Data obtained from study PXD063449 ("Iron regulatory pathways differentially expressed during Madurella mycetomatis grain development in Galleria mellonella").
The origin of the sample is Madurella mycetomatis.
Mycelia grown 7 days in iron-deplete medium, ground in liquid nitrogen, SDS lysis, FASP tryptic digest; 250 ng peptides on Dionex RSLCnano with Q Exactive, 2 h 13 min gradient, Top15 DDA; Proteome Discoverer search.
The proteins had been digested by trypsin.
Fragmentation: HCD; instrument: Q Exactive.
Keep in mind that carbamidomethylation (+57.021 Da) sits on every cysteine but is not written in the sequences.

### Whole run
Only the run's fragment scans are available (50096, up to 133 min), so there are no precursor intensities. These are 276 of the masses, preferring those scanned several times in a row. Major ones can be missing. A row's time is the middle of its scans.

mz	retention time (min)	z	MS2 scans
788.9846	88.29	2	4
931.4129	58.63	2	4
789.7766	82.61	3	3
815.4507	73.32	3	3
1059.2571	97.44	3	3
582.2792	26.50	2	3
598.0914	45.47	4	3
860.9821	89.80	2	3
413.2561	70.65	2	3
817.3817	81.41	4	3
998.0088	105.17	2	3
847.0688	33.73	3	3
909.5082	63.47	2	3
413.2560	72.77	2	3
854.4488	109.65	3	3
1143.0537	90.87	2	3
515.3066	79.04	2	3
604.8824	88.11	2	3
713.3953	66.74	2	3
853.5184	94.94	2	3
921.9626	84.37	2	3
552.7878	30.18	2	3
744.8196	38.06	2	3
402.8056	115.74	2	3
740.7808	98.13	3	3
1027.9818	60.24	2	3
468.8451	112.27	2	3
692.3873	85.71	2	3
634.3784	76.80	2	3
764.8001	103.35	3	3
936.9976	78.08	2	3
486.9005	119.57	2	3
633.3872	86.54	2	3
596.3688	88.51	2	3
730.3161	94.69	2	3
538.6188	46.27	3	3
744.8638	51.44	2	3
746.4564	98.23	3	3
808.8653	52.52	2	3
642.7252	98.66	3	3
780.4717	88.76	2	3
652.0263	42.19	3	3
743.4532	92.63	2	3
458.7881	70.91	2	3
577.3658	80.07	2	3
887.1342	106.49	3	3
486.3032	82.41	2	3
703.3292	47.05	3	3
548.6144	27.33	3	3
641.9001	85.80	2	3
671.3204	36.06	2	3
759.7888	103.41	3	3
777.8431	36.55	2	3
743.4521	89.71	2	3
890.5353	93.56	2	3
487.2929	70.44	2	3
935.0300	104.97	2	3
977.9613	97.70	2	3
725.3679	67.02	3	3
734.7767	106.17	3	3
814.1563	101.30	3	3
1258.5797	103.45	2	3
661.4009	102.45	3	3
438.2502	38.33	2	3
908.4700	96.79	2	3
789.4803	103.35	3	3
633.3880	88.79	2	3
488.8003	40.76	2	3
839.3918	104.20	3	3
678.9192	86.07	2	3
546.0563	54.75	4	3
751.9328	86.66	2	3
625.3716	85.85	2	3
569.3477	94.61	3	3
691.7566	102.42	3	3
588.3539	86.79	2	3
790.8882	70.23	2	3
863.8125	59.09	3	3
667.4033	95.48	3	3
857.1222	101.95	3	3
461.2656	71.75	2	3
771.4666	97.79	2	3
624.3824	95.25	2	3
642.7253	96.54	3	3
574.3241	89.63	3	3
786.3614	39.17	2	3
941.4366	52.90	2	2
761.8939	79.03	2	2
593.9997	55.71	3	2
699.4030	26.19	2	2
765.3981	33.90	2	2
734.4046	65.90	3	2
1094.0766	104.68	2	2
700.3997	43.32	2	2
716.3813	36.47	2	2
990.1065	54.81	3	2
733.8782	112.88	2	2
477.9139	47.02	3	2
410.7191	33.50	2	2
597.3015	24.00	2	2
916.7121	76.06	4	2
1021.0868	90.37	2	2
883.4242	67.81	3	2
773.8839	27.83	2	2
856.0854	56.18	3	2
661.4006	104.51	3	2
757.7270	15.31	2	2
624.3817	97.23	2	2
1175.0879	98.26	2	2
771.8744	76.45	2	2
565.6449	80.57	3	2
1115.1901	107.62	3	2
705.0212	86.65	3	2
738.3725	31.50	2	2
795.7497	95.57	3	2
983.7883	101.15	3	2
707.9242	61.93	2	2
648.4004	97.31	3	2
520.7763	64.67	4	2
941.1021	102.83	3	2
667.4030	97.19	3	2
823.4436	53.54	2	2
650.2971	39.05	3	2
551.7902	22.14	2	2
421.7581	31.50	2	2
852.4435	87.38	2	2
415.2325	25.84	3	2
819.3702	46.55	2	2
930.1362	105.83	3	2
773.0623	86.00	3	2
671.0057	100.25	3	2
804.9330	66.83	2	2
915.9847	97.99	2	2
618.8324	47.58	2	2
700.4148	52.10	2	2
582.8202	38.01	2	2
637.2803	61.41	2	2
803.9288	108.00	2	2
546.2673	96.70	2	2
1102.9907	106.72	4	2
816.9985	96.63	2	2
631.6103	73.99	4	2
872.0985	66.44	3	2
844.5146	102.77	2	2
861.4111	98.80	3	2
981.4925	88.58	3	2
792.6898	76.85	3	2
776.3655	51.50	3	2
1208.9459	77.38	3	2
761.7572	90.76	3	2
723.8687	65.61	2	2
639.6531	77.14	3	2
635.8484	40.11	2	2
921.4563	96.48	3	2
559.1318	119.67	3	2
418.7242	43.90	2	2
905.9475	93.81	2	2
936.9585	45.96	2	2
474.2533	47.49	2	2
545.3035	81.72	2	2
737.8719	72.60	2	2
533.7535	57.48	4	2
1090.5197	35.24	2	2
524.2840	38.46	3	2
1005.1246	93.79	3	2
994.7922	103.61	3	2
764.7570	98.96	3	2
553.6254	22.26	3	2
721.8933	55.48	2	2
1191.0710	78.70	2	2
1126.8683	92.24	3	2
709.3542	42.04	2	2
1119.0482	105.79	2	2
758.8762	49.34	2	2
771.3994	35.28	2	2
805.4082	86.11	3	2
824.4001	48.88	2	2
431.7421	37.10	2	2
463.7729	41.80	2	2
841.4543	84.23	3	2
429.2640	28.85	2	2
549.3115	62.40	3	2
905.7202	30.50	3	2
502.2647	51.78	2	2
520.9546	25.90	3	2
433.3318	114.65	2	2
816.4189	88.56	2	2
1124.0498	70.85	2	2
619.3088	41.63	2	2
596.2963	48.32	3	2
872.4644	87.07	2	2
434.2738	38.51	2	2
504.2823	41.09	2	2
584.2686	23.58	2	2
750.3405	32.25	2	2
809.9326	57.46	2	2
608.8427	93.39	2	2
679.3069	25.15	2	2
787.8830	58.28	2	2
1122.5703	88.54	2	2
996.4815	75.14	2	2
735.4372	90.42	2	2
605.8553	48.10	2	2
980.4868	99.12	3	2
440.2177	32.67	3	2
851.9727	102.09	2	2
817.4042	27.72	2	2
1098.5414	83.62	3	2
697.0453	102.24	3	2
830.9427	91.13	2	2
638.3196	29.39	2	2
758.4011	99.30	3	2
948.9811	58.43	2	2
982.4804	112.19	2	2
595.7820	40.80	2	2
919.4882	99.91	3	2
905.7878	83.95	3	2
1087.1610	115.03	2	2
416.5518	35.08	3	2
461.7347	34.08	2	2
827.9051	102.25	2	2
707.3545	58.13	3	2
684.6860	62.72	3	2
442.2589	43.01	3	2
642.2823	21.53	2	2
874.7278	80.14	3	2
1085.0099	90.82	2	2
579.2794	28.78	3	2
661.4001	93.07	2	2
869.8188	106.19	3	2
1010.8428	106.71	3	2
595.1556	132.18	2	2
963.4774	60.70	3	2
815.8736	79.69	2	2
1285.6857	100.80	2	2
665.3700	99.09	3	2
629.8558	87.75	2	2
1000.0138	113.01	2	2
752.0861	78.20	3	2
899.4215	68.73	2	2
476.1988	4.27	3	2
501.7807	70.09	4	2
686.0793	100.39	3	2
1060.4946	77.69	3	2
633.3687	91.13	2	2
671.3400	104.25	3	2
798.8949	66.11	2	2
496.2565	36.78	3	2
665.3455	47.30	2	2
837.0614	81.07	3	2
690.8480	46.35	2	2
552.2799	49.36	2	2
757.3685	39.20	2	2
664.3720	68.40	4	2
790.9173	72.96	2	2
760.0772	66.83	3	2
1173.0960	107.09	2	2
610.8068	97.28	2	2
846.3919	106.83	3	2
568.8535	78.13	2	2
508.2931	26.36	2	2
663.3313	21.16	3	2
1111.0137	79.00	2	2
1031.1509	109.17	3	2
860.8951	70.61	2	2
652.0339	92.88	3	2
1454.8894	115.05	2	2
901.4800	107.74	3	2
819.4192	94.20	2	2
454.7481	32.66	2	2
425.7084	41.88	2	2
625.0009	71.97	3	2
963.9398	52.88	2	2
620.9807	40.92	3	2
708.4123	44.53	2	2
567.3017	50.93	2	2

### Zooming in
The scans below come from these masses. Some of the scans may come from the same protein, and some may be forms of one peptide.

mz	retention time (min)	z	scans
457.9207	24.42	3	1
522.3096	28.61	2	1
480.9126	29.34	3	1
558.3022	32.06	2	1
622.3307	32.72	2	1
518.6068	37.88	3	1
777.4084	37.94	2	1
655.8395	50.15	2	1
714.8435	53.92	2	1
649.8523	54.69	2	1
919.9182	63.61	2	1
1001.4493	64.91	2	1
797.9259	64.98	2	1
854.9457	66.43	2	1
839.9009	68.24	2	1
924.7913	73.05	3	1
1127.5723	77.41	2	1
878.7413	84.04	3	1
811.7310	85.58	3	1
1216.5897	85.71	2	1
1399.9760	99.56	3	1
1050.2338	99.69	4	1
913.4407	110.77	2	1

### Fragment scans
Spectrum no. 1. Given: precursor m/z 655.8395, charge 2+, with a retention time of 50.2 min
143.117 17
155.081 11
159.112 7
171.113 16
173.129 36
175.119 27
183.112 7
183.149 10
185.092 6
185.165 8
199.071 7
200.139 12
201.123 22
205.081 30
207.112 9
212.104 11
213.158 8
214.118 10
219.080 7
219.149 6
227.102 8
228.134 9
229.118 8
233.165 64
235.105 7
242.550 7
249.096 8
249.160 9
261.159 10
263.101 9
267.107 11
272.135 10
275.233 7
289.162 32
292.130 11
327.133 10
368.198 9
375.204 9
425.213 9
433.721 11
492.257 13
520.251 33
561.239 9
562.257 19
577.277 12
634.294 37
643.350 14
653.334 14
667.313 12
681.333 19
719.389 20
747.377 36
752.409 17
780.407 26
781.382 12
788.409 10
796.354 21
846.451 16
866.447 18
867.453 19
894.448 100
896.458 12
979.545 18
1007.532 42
Candidate: LFGPEHVNIVAD, secure, 99%
Fragment matches: 894.448 is b8, 233.165 is a2, 1007.532 is b9, 205.081 is y2, 780.407 is b7, 867.453 is a8 isotope, 681.333 is b6, 866.447 is a8, 752.409 is a7, 896.458 is y8, 577.277 is int PEHVN, 261.159 is b2, 375.204 is y7-18^2

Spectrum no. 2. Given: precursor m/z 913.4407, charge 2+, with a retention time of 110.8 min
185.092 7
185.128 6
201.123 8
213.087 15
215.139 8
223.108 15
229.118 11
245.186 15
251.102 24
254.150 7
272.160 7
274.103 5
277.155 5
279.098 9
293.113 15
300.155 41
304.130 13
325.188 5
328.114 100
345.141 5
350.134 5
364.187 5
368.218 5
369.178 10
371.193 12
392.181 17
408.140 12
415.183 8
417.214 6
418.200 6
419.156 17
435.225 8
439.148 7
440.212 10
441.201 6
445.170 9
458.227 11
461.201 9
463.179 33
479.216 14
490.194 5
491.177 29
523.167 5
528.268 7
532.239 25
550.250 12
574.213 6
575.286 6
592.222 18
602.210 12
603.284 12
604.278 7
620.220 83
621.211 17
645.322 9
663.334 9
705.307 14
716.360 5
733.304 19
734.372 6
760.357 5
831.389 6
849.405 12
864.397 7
Candidate: ADLASYLDIPDDYEIL, probable, 90%
Fragment matches: 300.155 is b3, 245.186 is y2, 371.193 is b4, 849.405 is b8, 603.284 is b6-18, 458.227 is b5, 440.212 is b5-18, 272.160 is a3, 864.397 is y7, 831.389 is b8-18, 734.372 is b7, 716.360 is b7-18

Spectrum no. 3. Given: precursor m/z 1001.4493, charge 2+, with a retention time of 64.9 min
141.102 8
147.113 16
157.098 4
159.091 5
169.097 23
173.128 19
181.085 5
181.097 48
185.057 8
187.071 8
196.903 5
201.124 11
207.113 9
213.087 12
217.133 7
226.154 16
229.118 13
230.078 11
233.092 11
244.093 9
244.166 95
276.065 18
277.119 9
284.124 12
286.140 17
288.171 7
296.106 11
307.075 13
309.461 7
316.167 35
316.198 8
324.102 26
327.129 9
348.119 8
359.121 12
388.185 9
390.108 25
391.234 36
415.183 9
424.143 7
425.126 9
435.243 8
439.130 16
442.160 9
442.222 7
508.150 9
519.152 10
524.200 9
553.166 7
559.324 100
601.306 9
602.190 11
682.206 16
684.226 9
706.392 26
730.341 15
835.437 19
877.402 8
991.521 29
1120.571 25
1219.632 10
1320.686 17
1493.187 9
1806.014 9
Candidate: YCDNETVEGVEFPAFPK, secure, 99%
Fragment matches: 559.324 is y5, 244.166 is y2, 391.234 is y3, 316.167 is int FPA, 991.521 is y9, 706.392 is y6, 324.102 is b2, 390.108 is int CDN, 1120.571 is y10, 169.097 is int PA, 173.128 is int TV-28, 835.437 is y7, 276.065 is int CD, 286.140 is int VEG, 1320.686 is y12, 147.113 is y1, 226.154 is y2-18, 439.130 is b3, 682.206 is b5, 229.118 is int VE, 359.121 is int DNE, 296.106 is a2, 201.124 is int TV, 230.078 is int DN, 519.152 is int CDNE, 1219.632 is y11, 277.119 is int EF, 601.306 is y11-18^2, 244.093 is int NE, 415.183 is int EGVE, 187.071 is int EG, 141.102 is int PA-28, 553.166 is b4, 157.098 is int GV

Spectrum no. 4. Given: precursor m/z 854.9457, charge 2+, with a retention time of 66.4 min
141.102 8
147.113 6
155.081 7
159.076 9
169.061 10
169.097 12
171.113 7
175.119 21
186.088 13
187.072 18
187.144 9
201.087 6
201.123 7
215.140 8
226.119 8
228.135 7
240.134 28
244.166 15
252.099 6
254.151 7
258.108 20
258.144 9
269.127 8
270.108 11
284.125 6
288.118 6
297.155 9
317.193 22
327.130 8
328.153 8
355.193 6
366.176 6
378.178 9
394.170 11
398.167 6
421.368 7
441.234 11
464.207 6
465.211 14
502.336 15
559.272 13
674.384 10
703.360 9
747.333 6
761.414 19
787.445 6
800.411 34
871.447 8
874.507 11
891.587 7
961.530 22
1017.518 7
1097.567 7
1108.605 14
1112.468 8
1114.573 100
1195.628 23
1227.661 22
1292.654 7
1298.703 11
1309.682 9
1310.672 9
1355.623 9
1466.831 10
Candidate: NAGPAALPTEIIEDAAR, secure, 99%
Fragment matches: 1114.573 is y10, 240.134 is int PAA, 317.193 is y3, 1227.661 is y11, 175.119 is y1, 258.108 is int DAA, 465.211 is b6-17, 186.088 is b2, 1298.703 is y12, 394.170 is b5-17, 441.234 is int LPTE, 169.061 is b2-17, 297.155 is int AGPA, 226.119 is int AGP, 328.153 is int PTE, 1097.567 is y10-17, 1017.518 is y9, 787.445 is y7

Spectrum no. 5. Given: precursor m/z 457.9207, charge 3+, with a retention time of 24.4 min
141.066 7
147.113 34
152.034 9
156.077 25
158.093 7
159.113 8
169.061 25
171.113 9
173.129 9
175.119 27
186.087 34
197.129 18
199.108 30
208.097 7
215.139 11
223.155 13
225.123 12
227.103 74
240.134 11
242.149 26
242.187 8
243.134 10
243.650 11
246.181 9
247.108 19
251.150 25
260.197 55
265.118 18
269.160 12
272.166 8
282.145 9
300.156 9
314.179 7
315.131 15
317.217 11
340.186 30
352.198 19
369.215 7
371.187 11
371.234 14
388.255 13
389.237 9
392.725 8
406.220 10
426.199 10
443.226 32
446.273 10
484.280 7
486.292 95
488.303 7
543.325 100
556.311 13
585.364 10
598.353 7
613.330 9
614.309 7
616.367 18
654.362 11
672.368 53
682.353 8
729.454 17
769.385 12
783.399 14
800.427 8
Candidate: KQGEIGSSVPELK, secure, 99%
Fragment matches: 486.292 is y4, 260.197 is y2, 147.113 is y1, 443.226 is b4, 340.186 is int PEL, 315.131 is int QGE, 556.311 is b5, 769.385 is b8-18, 240.134 is b2-17, 243.650 is y4^2, 585.364 is y5, 426.199 is b4-17, 389.237 is y3, 300.156 is int GEI, 613.330 is b6, 282.145 is int GEI-18, 682.353 is b7-18, 242.187 is y2-18, 314.179 is b3
Probably mixed in: GQLEVAAVK, 2+, precursor 457.77. Ions: 186.087 is b2, 246.181 is y2, 317.217 is y3, 388.255 is y4, 616.367 is y6, 729.454 is y7

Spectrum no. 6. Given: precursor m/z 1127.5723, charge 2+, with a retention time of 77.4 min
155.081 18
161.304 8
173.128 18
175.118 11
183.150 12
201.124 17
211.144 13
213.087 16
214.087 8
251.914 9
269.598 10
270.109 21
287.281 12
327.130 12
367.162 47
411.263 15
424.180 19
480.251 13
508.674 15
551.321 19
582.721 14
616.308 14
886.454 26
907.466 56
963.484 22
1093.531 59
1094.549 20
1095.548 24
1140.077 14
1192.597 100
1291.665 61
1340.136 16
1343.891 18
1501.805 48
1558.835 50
Candidate: SLEPGPN[+0.9840]GPIVVADMSSNILSR, probable, 90%
Fragment matches: 1192.597 is y11, 1291.665 is y12, 1093.531 is y10, 907.466 is y8, 1558.835 is y15, 1501.805 is y14, 367.162 is int PGPN[+0.9840], 963.484 is b10, 270.109 is int GPN[+0.9840], 424.180 is int PGPN[+0.9840]G, 173.128 is a2, 155.081 is int PG, 201.124 is b2, 213.087 is int PN[+0.9840], 211.144 is int PI, 327.130 is int GPN[+0.9840]G, 183.150 is int PI-28, 175.118 is y1

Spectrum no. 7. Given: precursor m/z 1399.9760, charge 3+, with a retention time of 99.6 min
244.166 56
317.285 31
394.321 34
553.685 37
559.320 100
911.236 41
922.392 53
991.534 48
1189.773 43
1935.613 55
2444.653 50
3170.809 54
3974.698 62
Candidate: YGTIPDEGTWNLSQDAALVYYCDNETVEGVEFPAFPK selected as M+2, uncertain, 55%
Fragment matches: 559.320 is y5, 244.166 is y2, 991.534 is y9

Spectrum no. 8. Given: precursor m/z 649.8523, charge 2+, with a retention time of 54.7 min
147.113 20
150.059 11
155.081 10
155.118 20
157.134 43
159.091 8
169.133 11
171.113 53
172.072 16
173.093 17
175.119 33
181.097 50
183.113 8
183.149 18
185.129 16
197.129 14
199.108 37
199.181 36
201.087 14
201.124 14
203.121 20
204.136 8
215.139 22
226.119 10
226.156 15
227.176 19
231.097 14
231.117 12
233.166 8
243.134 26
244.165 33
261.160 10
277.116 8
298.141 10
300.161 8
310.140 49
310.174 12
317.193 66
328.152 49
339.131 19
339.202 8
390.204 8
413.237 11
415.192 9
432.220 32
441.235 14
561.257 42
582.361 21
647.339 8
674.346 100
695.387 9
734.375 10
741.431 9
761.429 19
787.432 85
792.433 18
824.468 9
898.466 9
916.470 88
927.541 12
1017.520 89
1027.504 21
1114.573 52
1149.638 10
Against scan 4, the neutral mass is about 410.19 Da lighter. The peaks in common include scan 4's y1, y3, y7, y9 and y10.
Candidate: ALPTEIIEDAAR, secure, 99%
Fragment matches: 674.346 is y6, 1017.520 is y9, 916.470 is y8, 787.432 is y7, 317.193 is y3, 171.113 is int PT-28, 1114.573 is y10, 181.097 is int PT-18, 328.152 is int PTE, 310.140 is int PTE-18, 157.134 is a2, 561.257 is y5, 199.108 is int PT, 199.181 is int II-28, 175.119 is y1, 432.220 is y4, 243.134 is int EI, 215.139 is int EI-28, 227.176 is int II, 185.129 is b2, 231.097 is int TE, 441.235 is int LPTE, 898.466 is y8-18, 415.192 is y4-17

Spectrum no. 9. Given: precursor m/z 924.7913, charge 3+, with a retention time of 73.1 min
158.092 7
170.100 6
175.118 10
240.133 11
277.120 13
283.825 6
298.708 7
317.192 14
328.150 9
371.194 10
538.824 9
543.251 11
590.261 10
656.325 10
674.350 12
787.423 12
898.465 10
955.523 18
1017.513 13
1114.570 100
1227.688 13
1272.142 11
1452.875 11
Compared with scan 4, this peptide measures about 1063.48 Da heavier. Shared peaks include that scan's y1, y3, y9 and y10.
Candidate: PSRSDITCFNAGPAALPTEIIEDAAR, probable, 90%
Fragment matches: 1114.570 is y10, 317.192 is y3, 1017.513 is y9, 674.350 is y6, 787.423 is y7, 543.251 is b5, 240.133 is int PAA, 898.465 is y8-18, 175.118 is y1, 656.325 is b6, 328.150 is int PTE, 158.092 is y1-17

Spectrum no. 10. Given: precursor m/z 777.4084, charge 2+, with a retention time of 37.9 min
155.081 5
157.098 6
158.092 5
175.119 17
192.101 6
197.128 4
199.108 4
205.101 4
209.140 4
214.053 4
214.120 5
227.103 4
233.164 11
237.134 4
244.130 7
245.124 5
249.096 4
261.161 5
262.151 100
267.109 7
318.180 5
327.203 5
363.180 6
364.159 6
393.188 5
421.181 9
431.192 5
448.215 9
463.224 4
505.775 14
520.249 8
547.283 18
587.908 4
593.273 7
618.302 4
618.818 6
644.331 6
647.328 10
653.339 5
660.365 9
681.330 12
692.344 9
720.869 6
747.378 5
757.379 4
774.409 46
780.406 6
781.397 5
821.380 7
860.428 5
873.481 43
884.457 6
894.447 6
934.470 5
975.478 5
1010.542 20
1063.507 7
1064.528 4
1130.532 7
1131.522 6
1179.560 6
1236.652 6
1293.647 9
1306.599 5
Compared with scan 1, the neutral mass is about 243.14 Da heavier. Shared peaks include scan 1's b2, b6, b7 and b8. Shifted by that mass: that scan's y2 to 448.215 (y4 here).
Candidate: LFGPEHVNIVADSR, secure, 99%
Fragment matches: 262.151 is y2, 774.409 is y7, 873.481 is y8, 1010.542 is y9, 547.283 is y5, 175.119 is y1, 505.775 is y9^2, 681.330 is b6, 233.164 is a2, 647.328 is y12^2, 1293.647 is y12, 448.215 is y4, 421.181 is int GPEH, 660.365 is y6, 267.109 is int EH, 1236.652 is y11, 364.159 is int PEH, 894.447 is b8, 780.406 is b7, 618.818 is y11^2, 720.869 is y13^2, 214.120 is int VN, 327.203 is int VNI, 245.124 is y2-17, 155.081 is int GP, 158.092 is y1-17, 653.339 is a6, 318.180 is b3, 431.192 is y4-17, 261.161 is b2, 237.134 is int HV, 757.379 is y7-17, 199.108 is int PE-28, 227.103 is int PE, 209.140 is int HV-28
Probably mixed in: TM[+15.9949]QDELEVTEGMR, 2+, precursor 777.84. Ions: 363.180 is y3, 593.273 is y5, 692.344 is y6, 821.380 is y7, 934.470 is y8, 1063.507 is y9, 1306.599 is y11

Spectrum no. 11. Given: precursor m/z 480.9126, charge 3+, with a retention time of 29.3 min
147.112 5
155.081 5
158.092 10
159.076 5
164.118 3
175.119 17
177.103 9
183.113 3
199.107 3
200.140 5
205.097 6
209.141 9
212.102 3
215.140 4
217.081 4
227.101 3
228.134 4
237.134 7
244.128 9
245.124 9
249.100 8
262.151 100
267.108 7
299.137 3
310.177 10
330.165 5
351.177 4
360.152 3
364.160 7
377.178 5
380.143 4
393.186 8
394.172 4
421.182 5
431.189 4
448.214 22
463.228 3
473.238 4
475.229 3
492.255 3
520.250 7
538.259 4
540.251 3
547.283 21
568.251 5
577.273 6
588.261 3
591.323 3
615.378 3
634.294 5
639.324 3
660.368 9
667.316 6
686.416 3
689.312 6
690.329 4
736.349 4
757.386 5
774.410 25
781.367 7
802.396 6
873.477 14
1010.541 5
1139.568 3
Relative to scan 10, this peptide measures about 113.09 Da lighter. Recurring here: that scan's y1, y2, y4, y5, y6, y7, y8 and y9. Moved by the same mass: that scan's b3 to 205.097 (b2 here), b6 to 568.251 (b5 here), b7 to 667.316 (b6 here), b8 to 781.367 (b7 here).
Candidate: FGPEHVNIVADSR, secure, 99%
Fragment matches: 262.151 is y2, 774.410 is y7, 448.214 is y4, 547.283 is y5, 175.119 is y1, 873.477 is y8, 158.092 is y1-17, 209.141 is int HV-28, 177.103 is a2, 245.124 is y2-17, 660.368 is y6, 249.100 is int EH-18, 237.134 is int HV, 364.160 is int PEH, 267.108 is int EH, 781.367 is b7, 577.273 is int PEHVN, 667.316 is b6, 205.097 is b2, 377.178 is y3, 757.386 is y7-17, 155.081 is int GP, 568.251 is b5, 1010.541 is y9, 200.140 is int NI-28, 421.182 is int GPEH, 431.189 is b4, 228.134 is int NI, 351.177 is int HVN, 227.101 is int PE, 463.228 is int PEHV, 199.107 is int PE-28, 639.324 is a6, 360.152 is y3-17

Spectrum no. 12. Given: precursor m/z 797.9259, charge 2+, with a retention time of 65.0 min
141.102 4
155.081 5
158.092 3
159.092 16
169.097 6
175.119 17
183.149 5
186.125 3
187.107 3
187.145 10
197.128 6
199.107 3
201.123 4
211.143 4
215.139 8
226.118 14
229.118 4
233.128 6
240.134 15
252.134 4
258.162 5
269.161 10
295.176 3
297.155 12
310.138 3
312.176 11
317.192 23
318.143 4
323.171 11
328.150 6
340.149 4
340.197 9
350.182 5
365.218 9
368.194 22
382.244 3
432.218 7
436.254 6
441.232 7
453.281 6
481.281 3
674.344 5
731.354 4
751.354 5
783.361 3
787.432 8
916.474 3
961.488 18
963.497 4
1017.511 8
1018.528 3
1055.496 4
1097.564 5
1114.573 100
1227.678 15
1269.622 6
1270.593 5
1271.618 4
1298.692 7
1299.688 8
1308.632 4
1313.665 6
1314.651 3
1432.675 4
Compared with scan 4, this peptide measures about 114.04 Da lighter. Recurring here: scan 4's y1, y3, y7, y9, y10 and y12.
Candidate: AGPAALPTEIIEDAAR, secure, 99%
Fragment matches: 1114.573 is y10, 317.192 is y3, 368.194 is b5, 175.119 is y1, 240.134 is int PAA, 226.118 is b3, 297.155 is b4, 269.161 is a4, 340.197 is a5, 1299.688 is y12 isotope, 1017.511 is y9, 787.432 is y7, 1298.692 is y12, 441.232 is int LPTE, 432.218 is y4, 169.097 is int PA, 453.281 is a6, 328.150 is int PTE, 350.182 is b5-18, 155.081 is int GP, 674.344 is y6, 183.149 is int LP-28, 141.102 is int PA-28, 211.143 is int LP, 199.107 is int PT, 481.281 is b6, 158.092 is y1-17, 916.474 is y8, 310.138 is int PTE-18

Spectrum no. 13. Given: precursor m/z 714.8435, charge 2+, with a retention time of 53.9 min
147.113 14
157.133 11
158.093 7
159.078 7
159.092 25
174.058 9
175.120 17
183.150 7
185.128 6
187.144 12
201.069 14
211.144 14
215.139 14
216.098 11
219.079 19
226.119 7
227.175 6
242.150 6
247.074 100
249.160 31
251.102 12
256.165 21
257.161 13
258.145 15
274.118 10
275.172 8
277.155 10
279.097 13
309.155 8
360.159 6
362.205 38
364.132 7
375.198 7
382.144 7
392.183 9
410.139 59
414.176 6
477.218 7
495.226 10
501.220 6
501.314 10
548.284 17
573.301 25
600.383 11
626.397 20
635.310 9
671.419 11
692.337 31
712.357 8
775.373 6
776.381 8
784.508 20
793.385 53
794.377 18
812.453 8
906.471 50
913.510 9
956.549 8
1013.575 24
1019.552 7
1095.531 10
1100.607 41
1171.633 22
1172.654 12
Candidate: MDYIITGSWSQK, secure, 99%
Fragment matches: 247.074 is b2, 410.139 is b3, 793.385 is y7, 906.471 is y8, 362.205 is y3, 249.160 is int YI-28, 692.337 is y6, 159.092 is immonium W, 219.079 is a2, 794.377 is b7, 548.284 is y4, 258.145 is y2-17, 215.139 is int IT, 147.113 is y1, 257.161 is y2-18, 279.097 is int DY, 251.102 is int DY-28, 187.144 is int IT-28, 216.098 is int SQ, 274.118 is int SW, 277.155 is int YI, 392.183 is int DYI, 635.310 is y5, 275.172 is y2, 382.144 is a3, 1019.552 is y9, 159.078 is int TG, 775.373 is y7-18, 227.175 is int II
Probably mixed in: AALASGGDLAVAALAR, 2+, precursor 713.90. Ions: 175.120 is y1, 256.165 is b3, 501.314 is y5, 600.383 is y6, 671.419 is y7, 784.508 is y8, 956.549 is y10, 1013.575 is y11, 1100.607 is y12

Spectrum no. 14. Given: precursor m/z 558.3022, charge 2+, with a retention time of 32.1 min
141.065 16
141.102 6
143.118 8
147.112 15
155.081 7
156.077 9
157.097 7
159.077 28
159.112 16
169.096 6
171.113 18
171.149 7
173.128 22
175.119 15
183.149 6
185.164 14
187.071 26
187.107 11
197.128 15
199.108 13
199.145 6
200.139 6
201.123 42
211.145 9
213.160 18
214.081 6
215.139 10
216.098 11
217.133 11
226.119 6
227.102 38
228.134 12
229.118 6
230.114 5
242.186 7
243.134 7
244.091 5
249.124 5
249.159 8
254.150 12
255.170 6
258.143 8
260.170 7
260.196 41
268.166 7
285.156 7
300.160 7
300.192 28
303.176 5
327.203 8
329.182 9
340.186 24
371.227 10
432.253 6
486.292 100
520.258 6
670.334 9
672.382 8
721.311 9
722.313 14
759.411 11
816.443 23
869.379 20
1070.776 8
Compared with scan 5, the neutral mass is about 256.15 Da lighter. Recurring here: that scan's y1, y2 and y4. Moved by the same mass: that scan's b4 to 187.071 (b2 here).
Candidate: GEIGSSVPELK, secure, 99%
Fragment matches: 486.292 is y4, 260.196 is y2, 159.077 is a2, 187.071 is b2, 340.186 is int PEL, 816.443 is y8, 147.112 is y1, 371.227 is y3-18, 672.382 is y6, 258.143 is int IGS, 242.186 is y2-18

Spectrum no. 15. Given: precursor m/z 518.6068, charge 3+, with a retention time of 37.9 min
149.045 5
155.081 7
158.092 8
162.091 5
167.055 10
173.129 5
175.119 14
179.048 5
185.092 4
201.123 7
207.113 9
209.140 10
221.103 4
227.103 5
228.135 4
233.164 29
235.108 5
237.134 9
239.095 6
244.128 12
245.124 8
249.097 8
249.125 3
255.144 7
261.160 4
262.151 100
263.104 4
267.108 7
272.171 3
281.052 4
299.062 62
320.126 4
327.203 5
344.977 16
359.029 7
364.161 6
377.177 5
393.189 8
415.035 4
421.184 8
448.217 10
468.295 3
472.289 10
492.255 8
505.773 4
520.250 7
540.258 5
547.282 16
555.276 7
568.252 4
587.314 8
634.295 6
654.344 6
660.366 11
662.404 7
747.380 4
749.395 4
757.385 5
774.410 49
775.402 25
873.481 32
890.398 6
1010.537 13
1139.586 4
The same neutral mass as scan 10, at another charge and at about the same time. Recurring here: that scan's y2, y4, y5, y6, y7, y8, y9 and y9^2.
Candidate: LFGPEHVNIVADSR, secure, 99%
Fragment matches: 262.151 is y2, 774.410 is y7, 873.481 is y8, 233.164 is a2, 547.282 is y5, 175.119 is y1, 1010.537 is y9, 660.366 is y6, 209.140 is int HV-28, 448.217 is y4, 237.134 is int HV, 249.097 is int EH-18, 158.092 is y1-17, 245.124 is y2-17, 421.184 is int GPEH, 155.081 is int GP, 267.108 is int EH, 364.161 is int PEH, 227.103 is int PE, 377.177 is y3, 757.385 is y7-17, 327.203 is int VNI, 228.135 is int NI, 1139.586 is y10, 505.773 is y9^2, 261.160 is b2

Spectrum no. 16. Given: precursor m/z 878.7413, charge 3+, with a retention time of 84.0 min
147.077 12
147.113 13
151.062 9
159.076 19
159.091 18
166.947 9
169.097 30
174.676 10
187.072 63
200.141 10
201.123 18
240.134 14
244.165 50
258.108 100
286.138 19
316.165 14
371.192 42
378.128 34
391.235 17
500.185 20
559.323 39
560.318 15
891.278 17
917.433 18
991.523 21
Against scan 3, this peptide measures about 632.32 Da heavier. Recurring here: that scan's y1, y2, y3, y5 and y9.
Candidate: DAALVYYCDNETVEGVEFPAFPK, probable, 90%
Fragment matches: 258.108 is b3, 187.072 is b2, 244.165 is y2, 371.192 is b4, 559.323 is y5, 169.097 is int PA, 991.523 is y9, 159.076 is a2, 286.138 is int VEG, 201.123 is int TV, 391.235 is y3, 316.165 is int FPA, 147.113 is y1

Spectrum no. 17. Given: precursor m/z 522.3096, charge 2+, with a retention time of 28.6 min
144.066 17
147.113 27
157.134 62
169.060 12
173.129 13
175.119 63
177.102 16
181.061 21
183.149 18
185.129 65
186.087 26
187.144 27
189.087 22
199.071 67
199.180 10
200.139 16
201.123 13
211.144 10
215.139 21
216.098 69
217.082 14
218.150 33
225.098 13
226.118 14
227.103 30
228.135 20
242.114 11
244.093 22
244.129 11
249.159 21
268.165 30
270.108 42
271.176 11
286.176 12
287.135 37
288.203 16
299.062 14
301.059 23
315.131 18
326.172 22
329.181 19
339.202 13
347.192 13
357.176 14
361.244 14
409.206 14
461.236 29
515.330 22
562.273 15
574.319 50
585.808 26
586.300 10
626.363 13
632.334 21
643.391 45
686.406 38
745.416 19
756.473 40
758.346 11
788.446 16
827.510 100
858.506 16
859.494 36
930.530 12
Candidate: IAATIINEAK, secure, 99%
Fragment matches: 185.129 is b2, 157.134 is a2, 574.319 is y5, 859.494 is y8, 218.150 is y2, 268.165 is int ATI-18, 461.236 is y4, 147.113 is y1, 329.181 is y3-18, 315.131 is int NEA, 200.139 is y2-18, 788.446 is y7, 357.176 is int INE, 226.118 is int AAT-18, 201.123 is y2-17, 339.202 is b4-18, 347.192 is y3, 286.176 is int ATI, 930.530 is y9, 244.129 is int AAT

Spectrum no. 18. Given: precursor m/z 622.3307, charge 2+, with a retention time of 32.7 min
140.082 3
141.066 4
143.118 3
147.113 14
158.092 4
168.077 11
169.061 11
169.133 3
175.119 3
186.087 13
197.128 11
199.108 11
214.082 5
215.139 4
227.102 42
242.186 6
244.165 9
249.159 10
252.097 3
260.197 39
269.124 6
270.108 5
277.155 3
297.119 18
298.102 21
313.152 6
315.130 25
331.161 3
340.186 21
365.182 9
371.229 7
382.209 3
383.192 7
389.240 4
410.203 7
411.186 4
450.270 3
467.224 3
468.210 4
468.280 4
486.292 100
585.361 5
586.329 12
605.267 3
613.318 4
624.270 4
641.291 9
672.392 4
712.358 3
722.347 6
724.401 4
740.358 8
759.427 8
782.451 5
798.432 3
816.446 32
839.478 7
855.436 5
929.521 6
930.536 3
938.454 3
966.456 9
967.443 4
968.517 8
Compared with scan 14, this peptide measures about 128.06 Da heavier. Shared peaks include scan 14's y1, y2, y4, y6 and y8. Moved by the same mass: scan 14's b2 to 315.130 (b3 here).
Candidate: QGEIGSSVPELK, secure, 99%
Fragment matches: 486.292 is y4, 227.102 is int PE, 260.197 is y2, 816.446 is y8, 315.130 is b3, 340.186 is int PEL, 298.102 is b3-17, 297.119 is b3-18, 147.113 is y1, 186.087 is b2, 199.108 is int PE-28, 168.077 is b2-18, 197.128 is int VP, 169.061 is b2-17, 641.291 is b7-18, 966.456 is b10-18, 759.427 is y7, 740.358 is b8-18, 410.203 is b4-18, 371.229 is y3-18, 242.186 is y2-18, 585.361 is y5, 468.280 is y4-18, 672.392 is y6, 389.240 is y3, 411.186 is b4-17, 158.092 is a2, 468.210 is b5-17, 967.443 is b10-17, 798.432 is y8-18, 467.224 is b5-18, 169.133 is int VP-28, 331.161 is int GSSV

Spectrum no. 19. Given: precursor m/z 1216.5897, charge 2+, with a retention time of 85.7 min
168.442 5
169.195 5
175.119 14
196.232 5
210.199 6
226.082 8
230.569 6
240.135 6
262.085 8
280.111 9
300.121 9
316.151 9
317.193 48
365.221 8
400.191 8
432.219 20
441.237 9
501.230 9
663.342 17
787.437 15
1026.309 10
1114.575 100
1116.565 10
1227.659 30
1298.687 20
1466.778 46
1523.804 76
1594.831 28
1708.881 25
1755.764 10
Compared with scan 9, the neutral mass is about 340.19 Da lighter. Shared peaks include scan 9's y1, y3, y7 and y10.
Candidate: SDITCFNAGPAALPTEIIEDAAR, secure, 99%
Fragment matches: 1114.575 is y10, 1523.804 is y15, 317.193 is y3, 1466.778 is y14, 1227.659 is y11, 1594.831 is y16, 1708.881 is y17, 432.219 is y4, 1298.687 is y12, 787.437 is y7, 175.119 is y1, 316.151 is b3, 262.085 is int TC, 240.135 is int PAA

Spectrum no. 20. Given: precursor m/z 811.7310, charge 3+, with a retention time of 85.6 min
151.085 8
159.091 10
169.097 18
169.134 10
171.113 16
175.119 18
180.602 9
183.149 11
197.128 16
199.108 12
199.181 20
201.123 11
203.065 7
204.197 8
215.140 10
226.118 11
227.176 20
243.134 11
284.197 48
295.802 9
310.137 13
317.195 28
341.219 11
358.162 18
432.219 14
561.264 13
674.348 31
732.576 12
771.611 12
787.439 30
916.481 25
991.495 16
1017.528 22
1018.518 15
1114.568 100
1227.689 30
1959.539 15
Candidate: SDITCFNAGPAALPTEIIEDAAR selected as M+1, probable, 90%
Fragment matches: 1114.568 is y10, 674.348 is y6, 787.439 is y7, 317.195 is y3, 916.481 is y8, 1017.528 is y9, 227.176 is int II, 199.181 is int II-28, 358.162 is int IED, 175.119 is y1, 169.097 is int PA, 197.128 is int IT-18, 171.113 is int PT-28, 432.219 is y4, 561.264 is y5, 199.108 is int PT, 243.134 is int EI, 226.118 is int AGP, 215.140 is int IT, 203.065 is b2

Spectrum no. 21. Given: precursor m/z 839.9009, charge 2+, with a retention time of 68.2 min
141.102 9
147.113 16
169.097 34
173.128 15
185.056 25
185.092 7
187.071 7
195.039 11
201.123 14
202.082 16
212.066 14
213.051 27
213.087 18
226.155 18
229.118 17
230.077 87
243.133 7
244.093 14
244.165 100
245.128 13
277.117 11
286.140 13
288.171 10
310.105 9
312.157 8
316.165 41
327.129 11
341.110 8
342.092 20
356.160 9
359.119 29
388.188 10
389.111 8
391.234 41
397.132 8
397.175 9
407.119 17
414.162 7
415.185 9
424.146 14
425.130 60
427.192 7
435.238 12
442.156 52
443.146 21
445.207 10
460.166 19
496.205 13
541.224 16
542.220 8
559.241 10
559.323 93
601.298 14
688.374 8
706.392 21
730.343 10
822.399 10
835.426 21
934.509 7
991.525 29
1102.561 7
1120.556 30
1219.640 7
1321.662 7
Relative to scan 3, the neutral mass is about 323.10 Da lighter. Shared peaks include scan 3's y2, y3, y5, y6, y7, y9, y10 and y11. Moved by the same mass: scan 3's b4 to 230.077 (b2 here), b5 to 359.119 (b3 here).
Candidate: DNETVEGVEFPAFPK, secure, 99%
Fragment matches: 244.165 is y2, 559.323 is y5, 230.077 is b2, 442.156 is b4-18, 391.234 is y3, 316.165 is int FPA, 169.097 is int PA, 1120.556 is y10, 991.525 is y9, 359.119 is b3, 213.051 is b2-17, 706.392 is y6, 835.426 is y7, 342.092 is b3-17, 460.166 is b4, 226.155 is y2-18, 229.118 is int VE, 202.082 is a2, 147.113 is y1, 541.224 is b5-18, 173.128 is int TV-28, 244.093 is int NE, 212.066 is b2-18, 201.123 is int TV, 286.140 is int VEG, 245.128 is int FP, 277.117 is int EF, 445.207 is int EFPA, 559.241 is b5, 141.102 is int PA-28, 415.185 is int EGVE, 341.110 is b3-18, 934.509 is y8, 187.071 is int EG, 1219.640 is y11, 1102.561 is y10-18

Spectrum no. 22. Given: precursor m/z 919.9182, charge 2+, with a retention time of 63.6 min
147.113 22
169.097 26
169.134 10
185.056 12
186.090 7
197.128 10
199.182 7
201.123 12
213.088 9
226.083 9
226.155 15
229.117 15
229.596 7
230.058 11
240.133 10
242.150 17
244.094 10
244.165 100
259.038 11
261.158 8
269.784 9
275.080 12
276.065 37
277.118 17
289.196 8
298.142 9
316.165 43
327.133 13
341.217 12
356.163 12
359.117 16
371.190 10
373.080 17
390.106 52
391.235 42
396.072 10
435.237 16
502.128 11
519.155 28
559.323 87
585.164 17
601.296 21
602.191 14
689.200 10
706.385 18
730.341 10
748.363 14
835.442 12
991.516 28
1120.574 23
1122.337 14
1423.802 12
Against scan 21, this peptide measures about 160.03 Da heavier. Shared peaks include scan 21's y1, y2, y3, y5, y6, y7, y9 and y10. Shifted by that mass: that scan's b2 to 390.106 (b3 here), b3 to 519.155 (b4 here).
Candidate: CDNETVEGVEFPAFPK, secure, 99%
Fragment matches: 244.165 is y2, 559.323 is y5, 390.106 is b3, 316.165 is int FPA, 391.235 is y3, 276.065 is b2, 991.516 is y9, 519.155 is b4, 169.097 is int PA, 1120.574 is y10, 147.113 is y1, 706.385 is y6, 277.118 is int EF, 373.080 is b3-17, 359.117 is int DNE, 226.155 is y2-18, 229.117 is int VE, 602.191 is b5-18, 201.123 is int TV, 835.442 is y7, 502.128 is b4-17, 244.094 is int NE, 226.083 is int NE-18

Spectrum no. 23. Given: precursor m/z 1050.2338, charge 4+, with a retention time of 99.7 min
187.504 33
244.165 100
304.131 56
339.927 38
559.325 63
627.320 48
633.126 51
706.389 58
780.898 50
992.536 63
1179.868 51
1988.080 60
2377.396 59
Candidate: YGTIPDEGTWNLSQDAALVYYCDNETVEGVEFPAFPK selected as M+2, uncertain, 55%
Fragment matches: 244.165 is y2, 559.325 is y5, 706.389 is y6, 304.131 is b3-18

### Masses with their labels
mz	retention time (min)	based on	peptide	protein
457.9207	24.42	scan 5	KQGEIGSSVPELK	phosphoserine transaminase (A0A175W2P4)
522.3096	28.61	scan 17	IAATIINEAK	phosphoserine transaminase (A0A175W2P4)
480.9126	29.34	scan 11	FGPEHVNIVADSR	phosphoserine transaminase (A0A175W2P4)
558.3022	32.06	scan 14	GEIGSSVPELK	phosphoserine transaminase (A0A175W2P4)
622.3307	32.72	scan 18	QGEIGSSVPELK	phosphoserine transaminase (A0A175W2P4)
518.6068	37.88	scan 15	LFGPEHVNIVADSR	phosphoserine transaminase (A0A175W2P4)
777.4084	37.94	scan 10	LFGPEHVNIVADSR	phosphoserine transaminase (A0A175W2P4)
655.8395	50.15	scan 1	LFGPEHVNIVAD	phosphoserine transaminase (A0A175W2P4)
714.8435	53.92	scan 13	MDYIITGSWSQK	phosphoserine transaminase (A0A175W2P4)
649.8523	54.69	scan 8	ALPTEIIEDAAR	phosphoserine transaminase (A0A175W2P4)
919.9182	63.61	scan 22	CDNETVEGVEFPAFPK	phosphoserine transaminase (A0A175W2P4)
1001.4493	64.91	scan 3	YCDNETVEGVEFPAFPK	phosphoserine transaminase (A0A175W2P4)
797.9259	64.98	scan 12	AGPAALPTEIIEDAAR	phosphoserine transaminase (A0A175W2P4)
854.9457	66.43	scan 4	NAGPAALPTEIIEDAAR	phosphoserine transaminase (A0A175W2P4)
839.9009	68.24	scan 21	DNETVEGVEFPAFPK	phosphoserine transaminase (A0A175W2P4)
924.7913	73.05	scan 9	PSRSDITCFNAGPAALPTEIIEDAAR	phosphoserine transaminase (A0A175W2P4)
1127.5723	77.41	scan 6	SLEPGPN[+0.9840]GPIVVADMSSNILSR	phosphoserine transaminase (A0A175W2P4)
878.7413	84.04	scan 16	DAALVYYCDNETVEGVEFPAFPK	phosphoserine transaminase (A0A175W2P4)
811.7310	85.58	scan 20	SDITCFNAGPAALPTEIIEDAAR selected as M+1	phosphoserine transaminase (A0A175W2P4)
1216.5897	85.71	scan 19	SDITCFNAGPAALPTEIIEDAAR	phosphoserine transaminase (A0A175W2P4)
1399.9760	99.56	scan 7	YGTIPDEGTWNLSQDAALVYYCDNETVEGVEFPAFPK selected as M+2 (uncertain)	phosphoserine transaminase (A0A175W2P4), if the peptide is right
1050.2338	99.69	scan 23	YGTIPDEGTWNLSQDAALVYYCDNETVEGVEFPAFPK selected as M+2 (uncertain)	phosphoserine transaminase (A0A175W2P4), if the peptide is right
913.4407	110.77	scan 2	ADLASYLDIPDDYEIL	phosphoserine transaminase (A0A175W2P4)

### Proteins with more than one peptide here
- Scans 1, 2, 3, 4, 5, 6, 8, 9, 10, 11, 12, 13, 14, 15, 16, 17, 18, 19, 20, 21 and 22: 19 peptides of phosphoserine transaminase (MMYC01_208577, A0A175W2P4). These scans cover residues 2-27, 48-73, 98-110, 118-129, 137-150 and 171-215 of its 413 residues. Scans 7 and 23 may belong here too.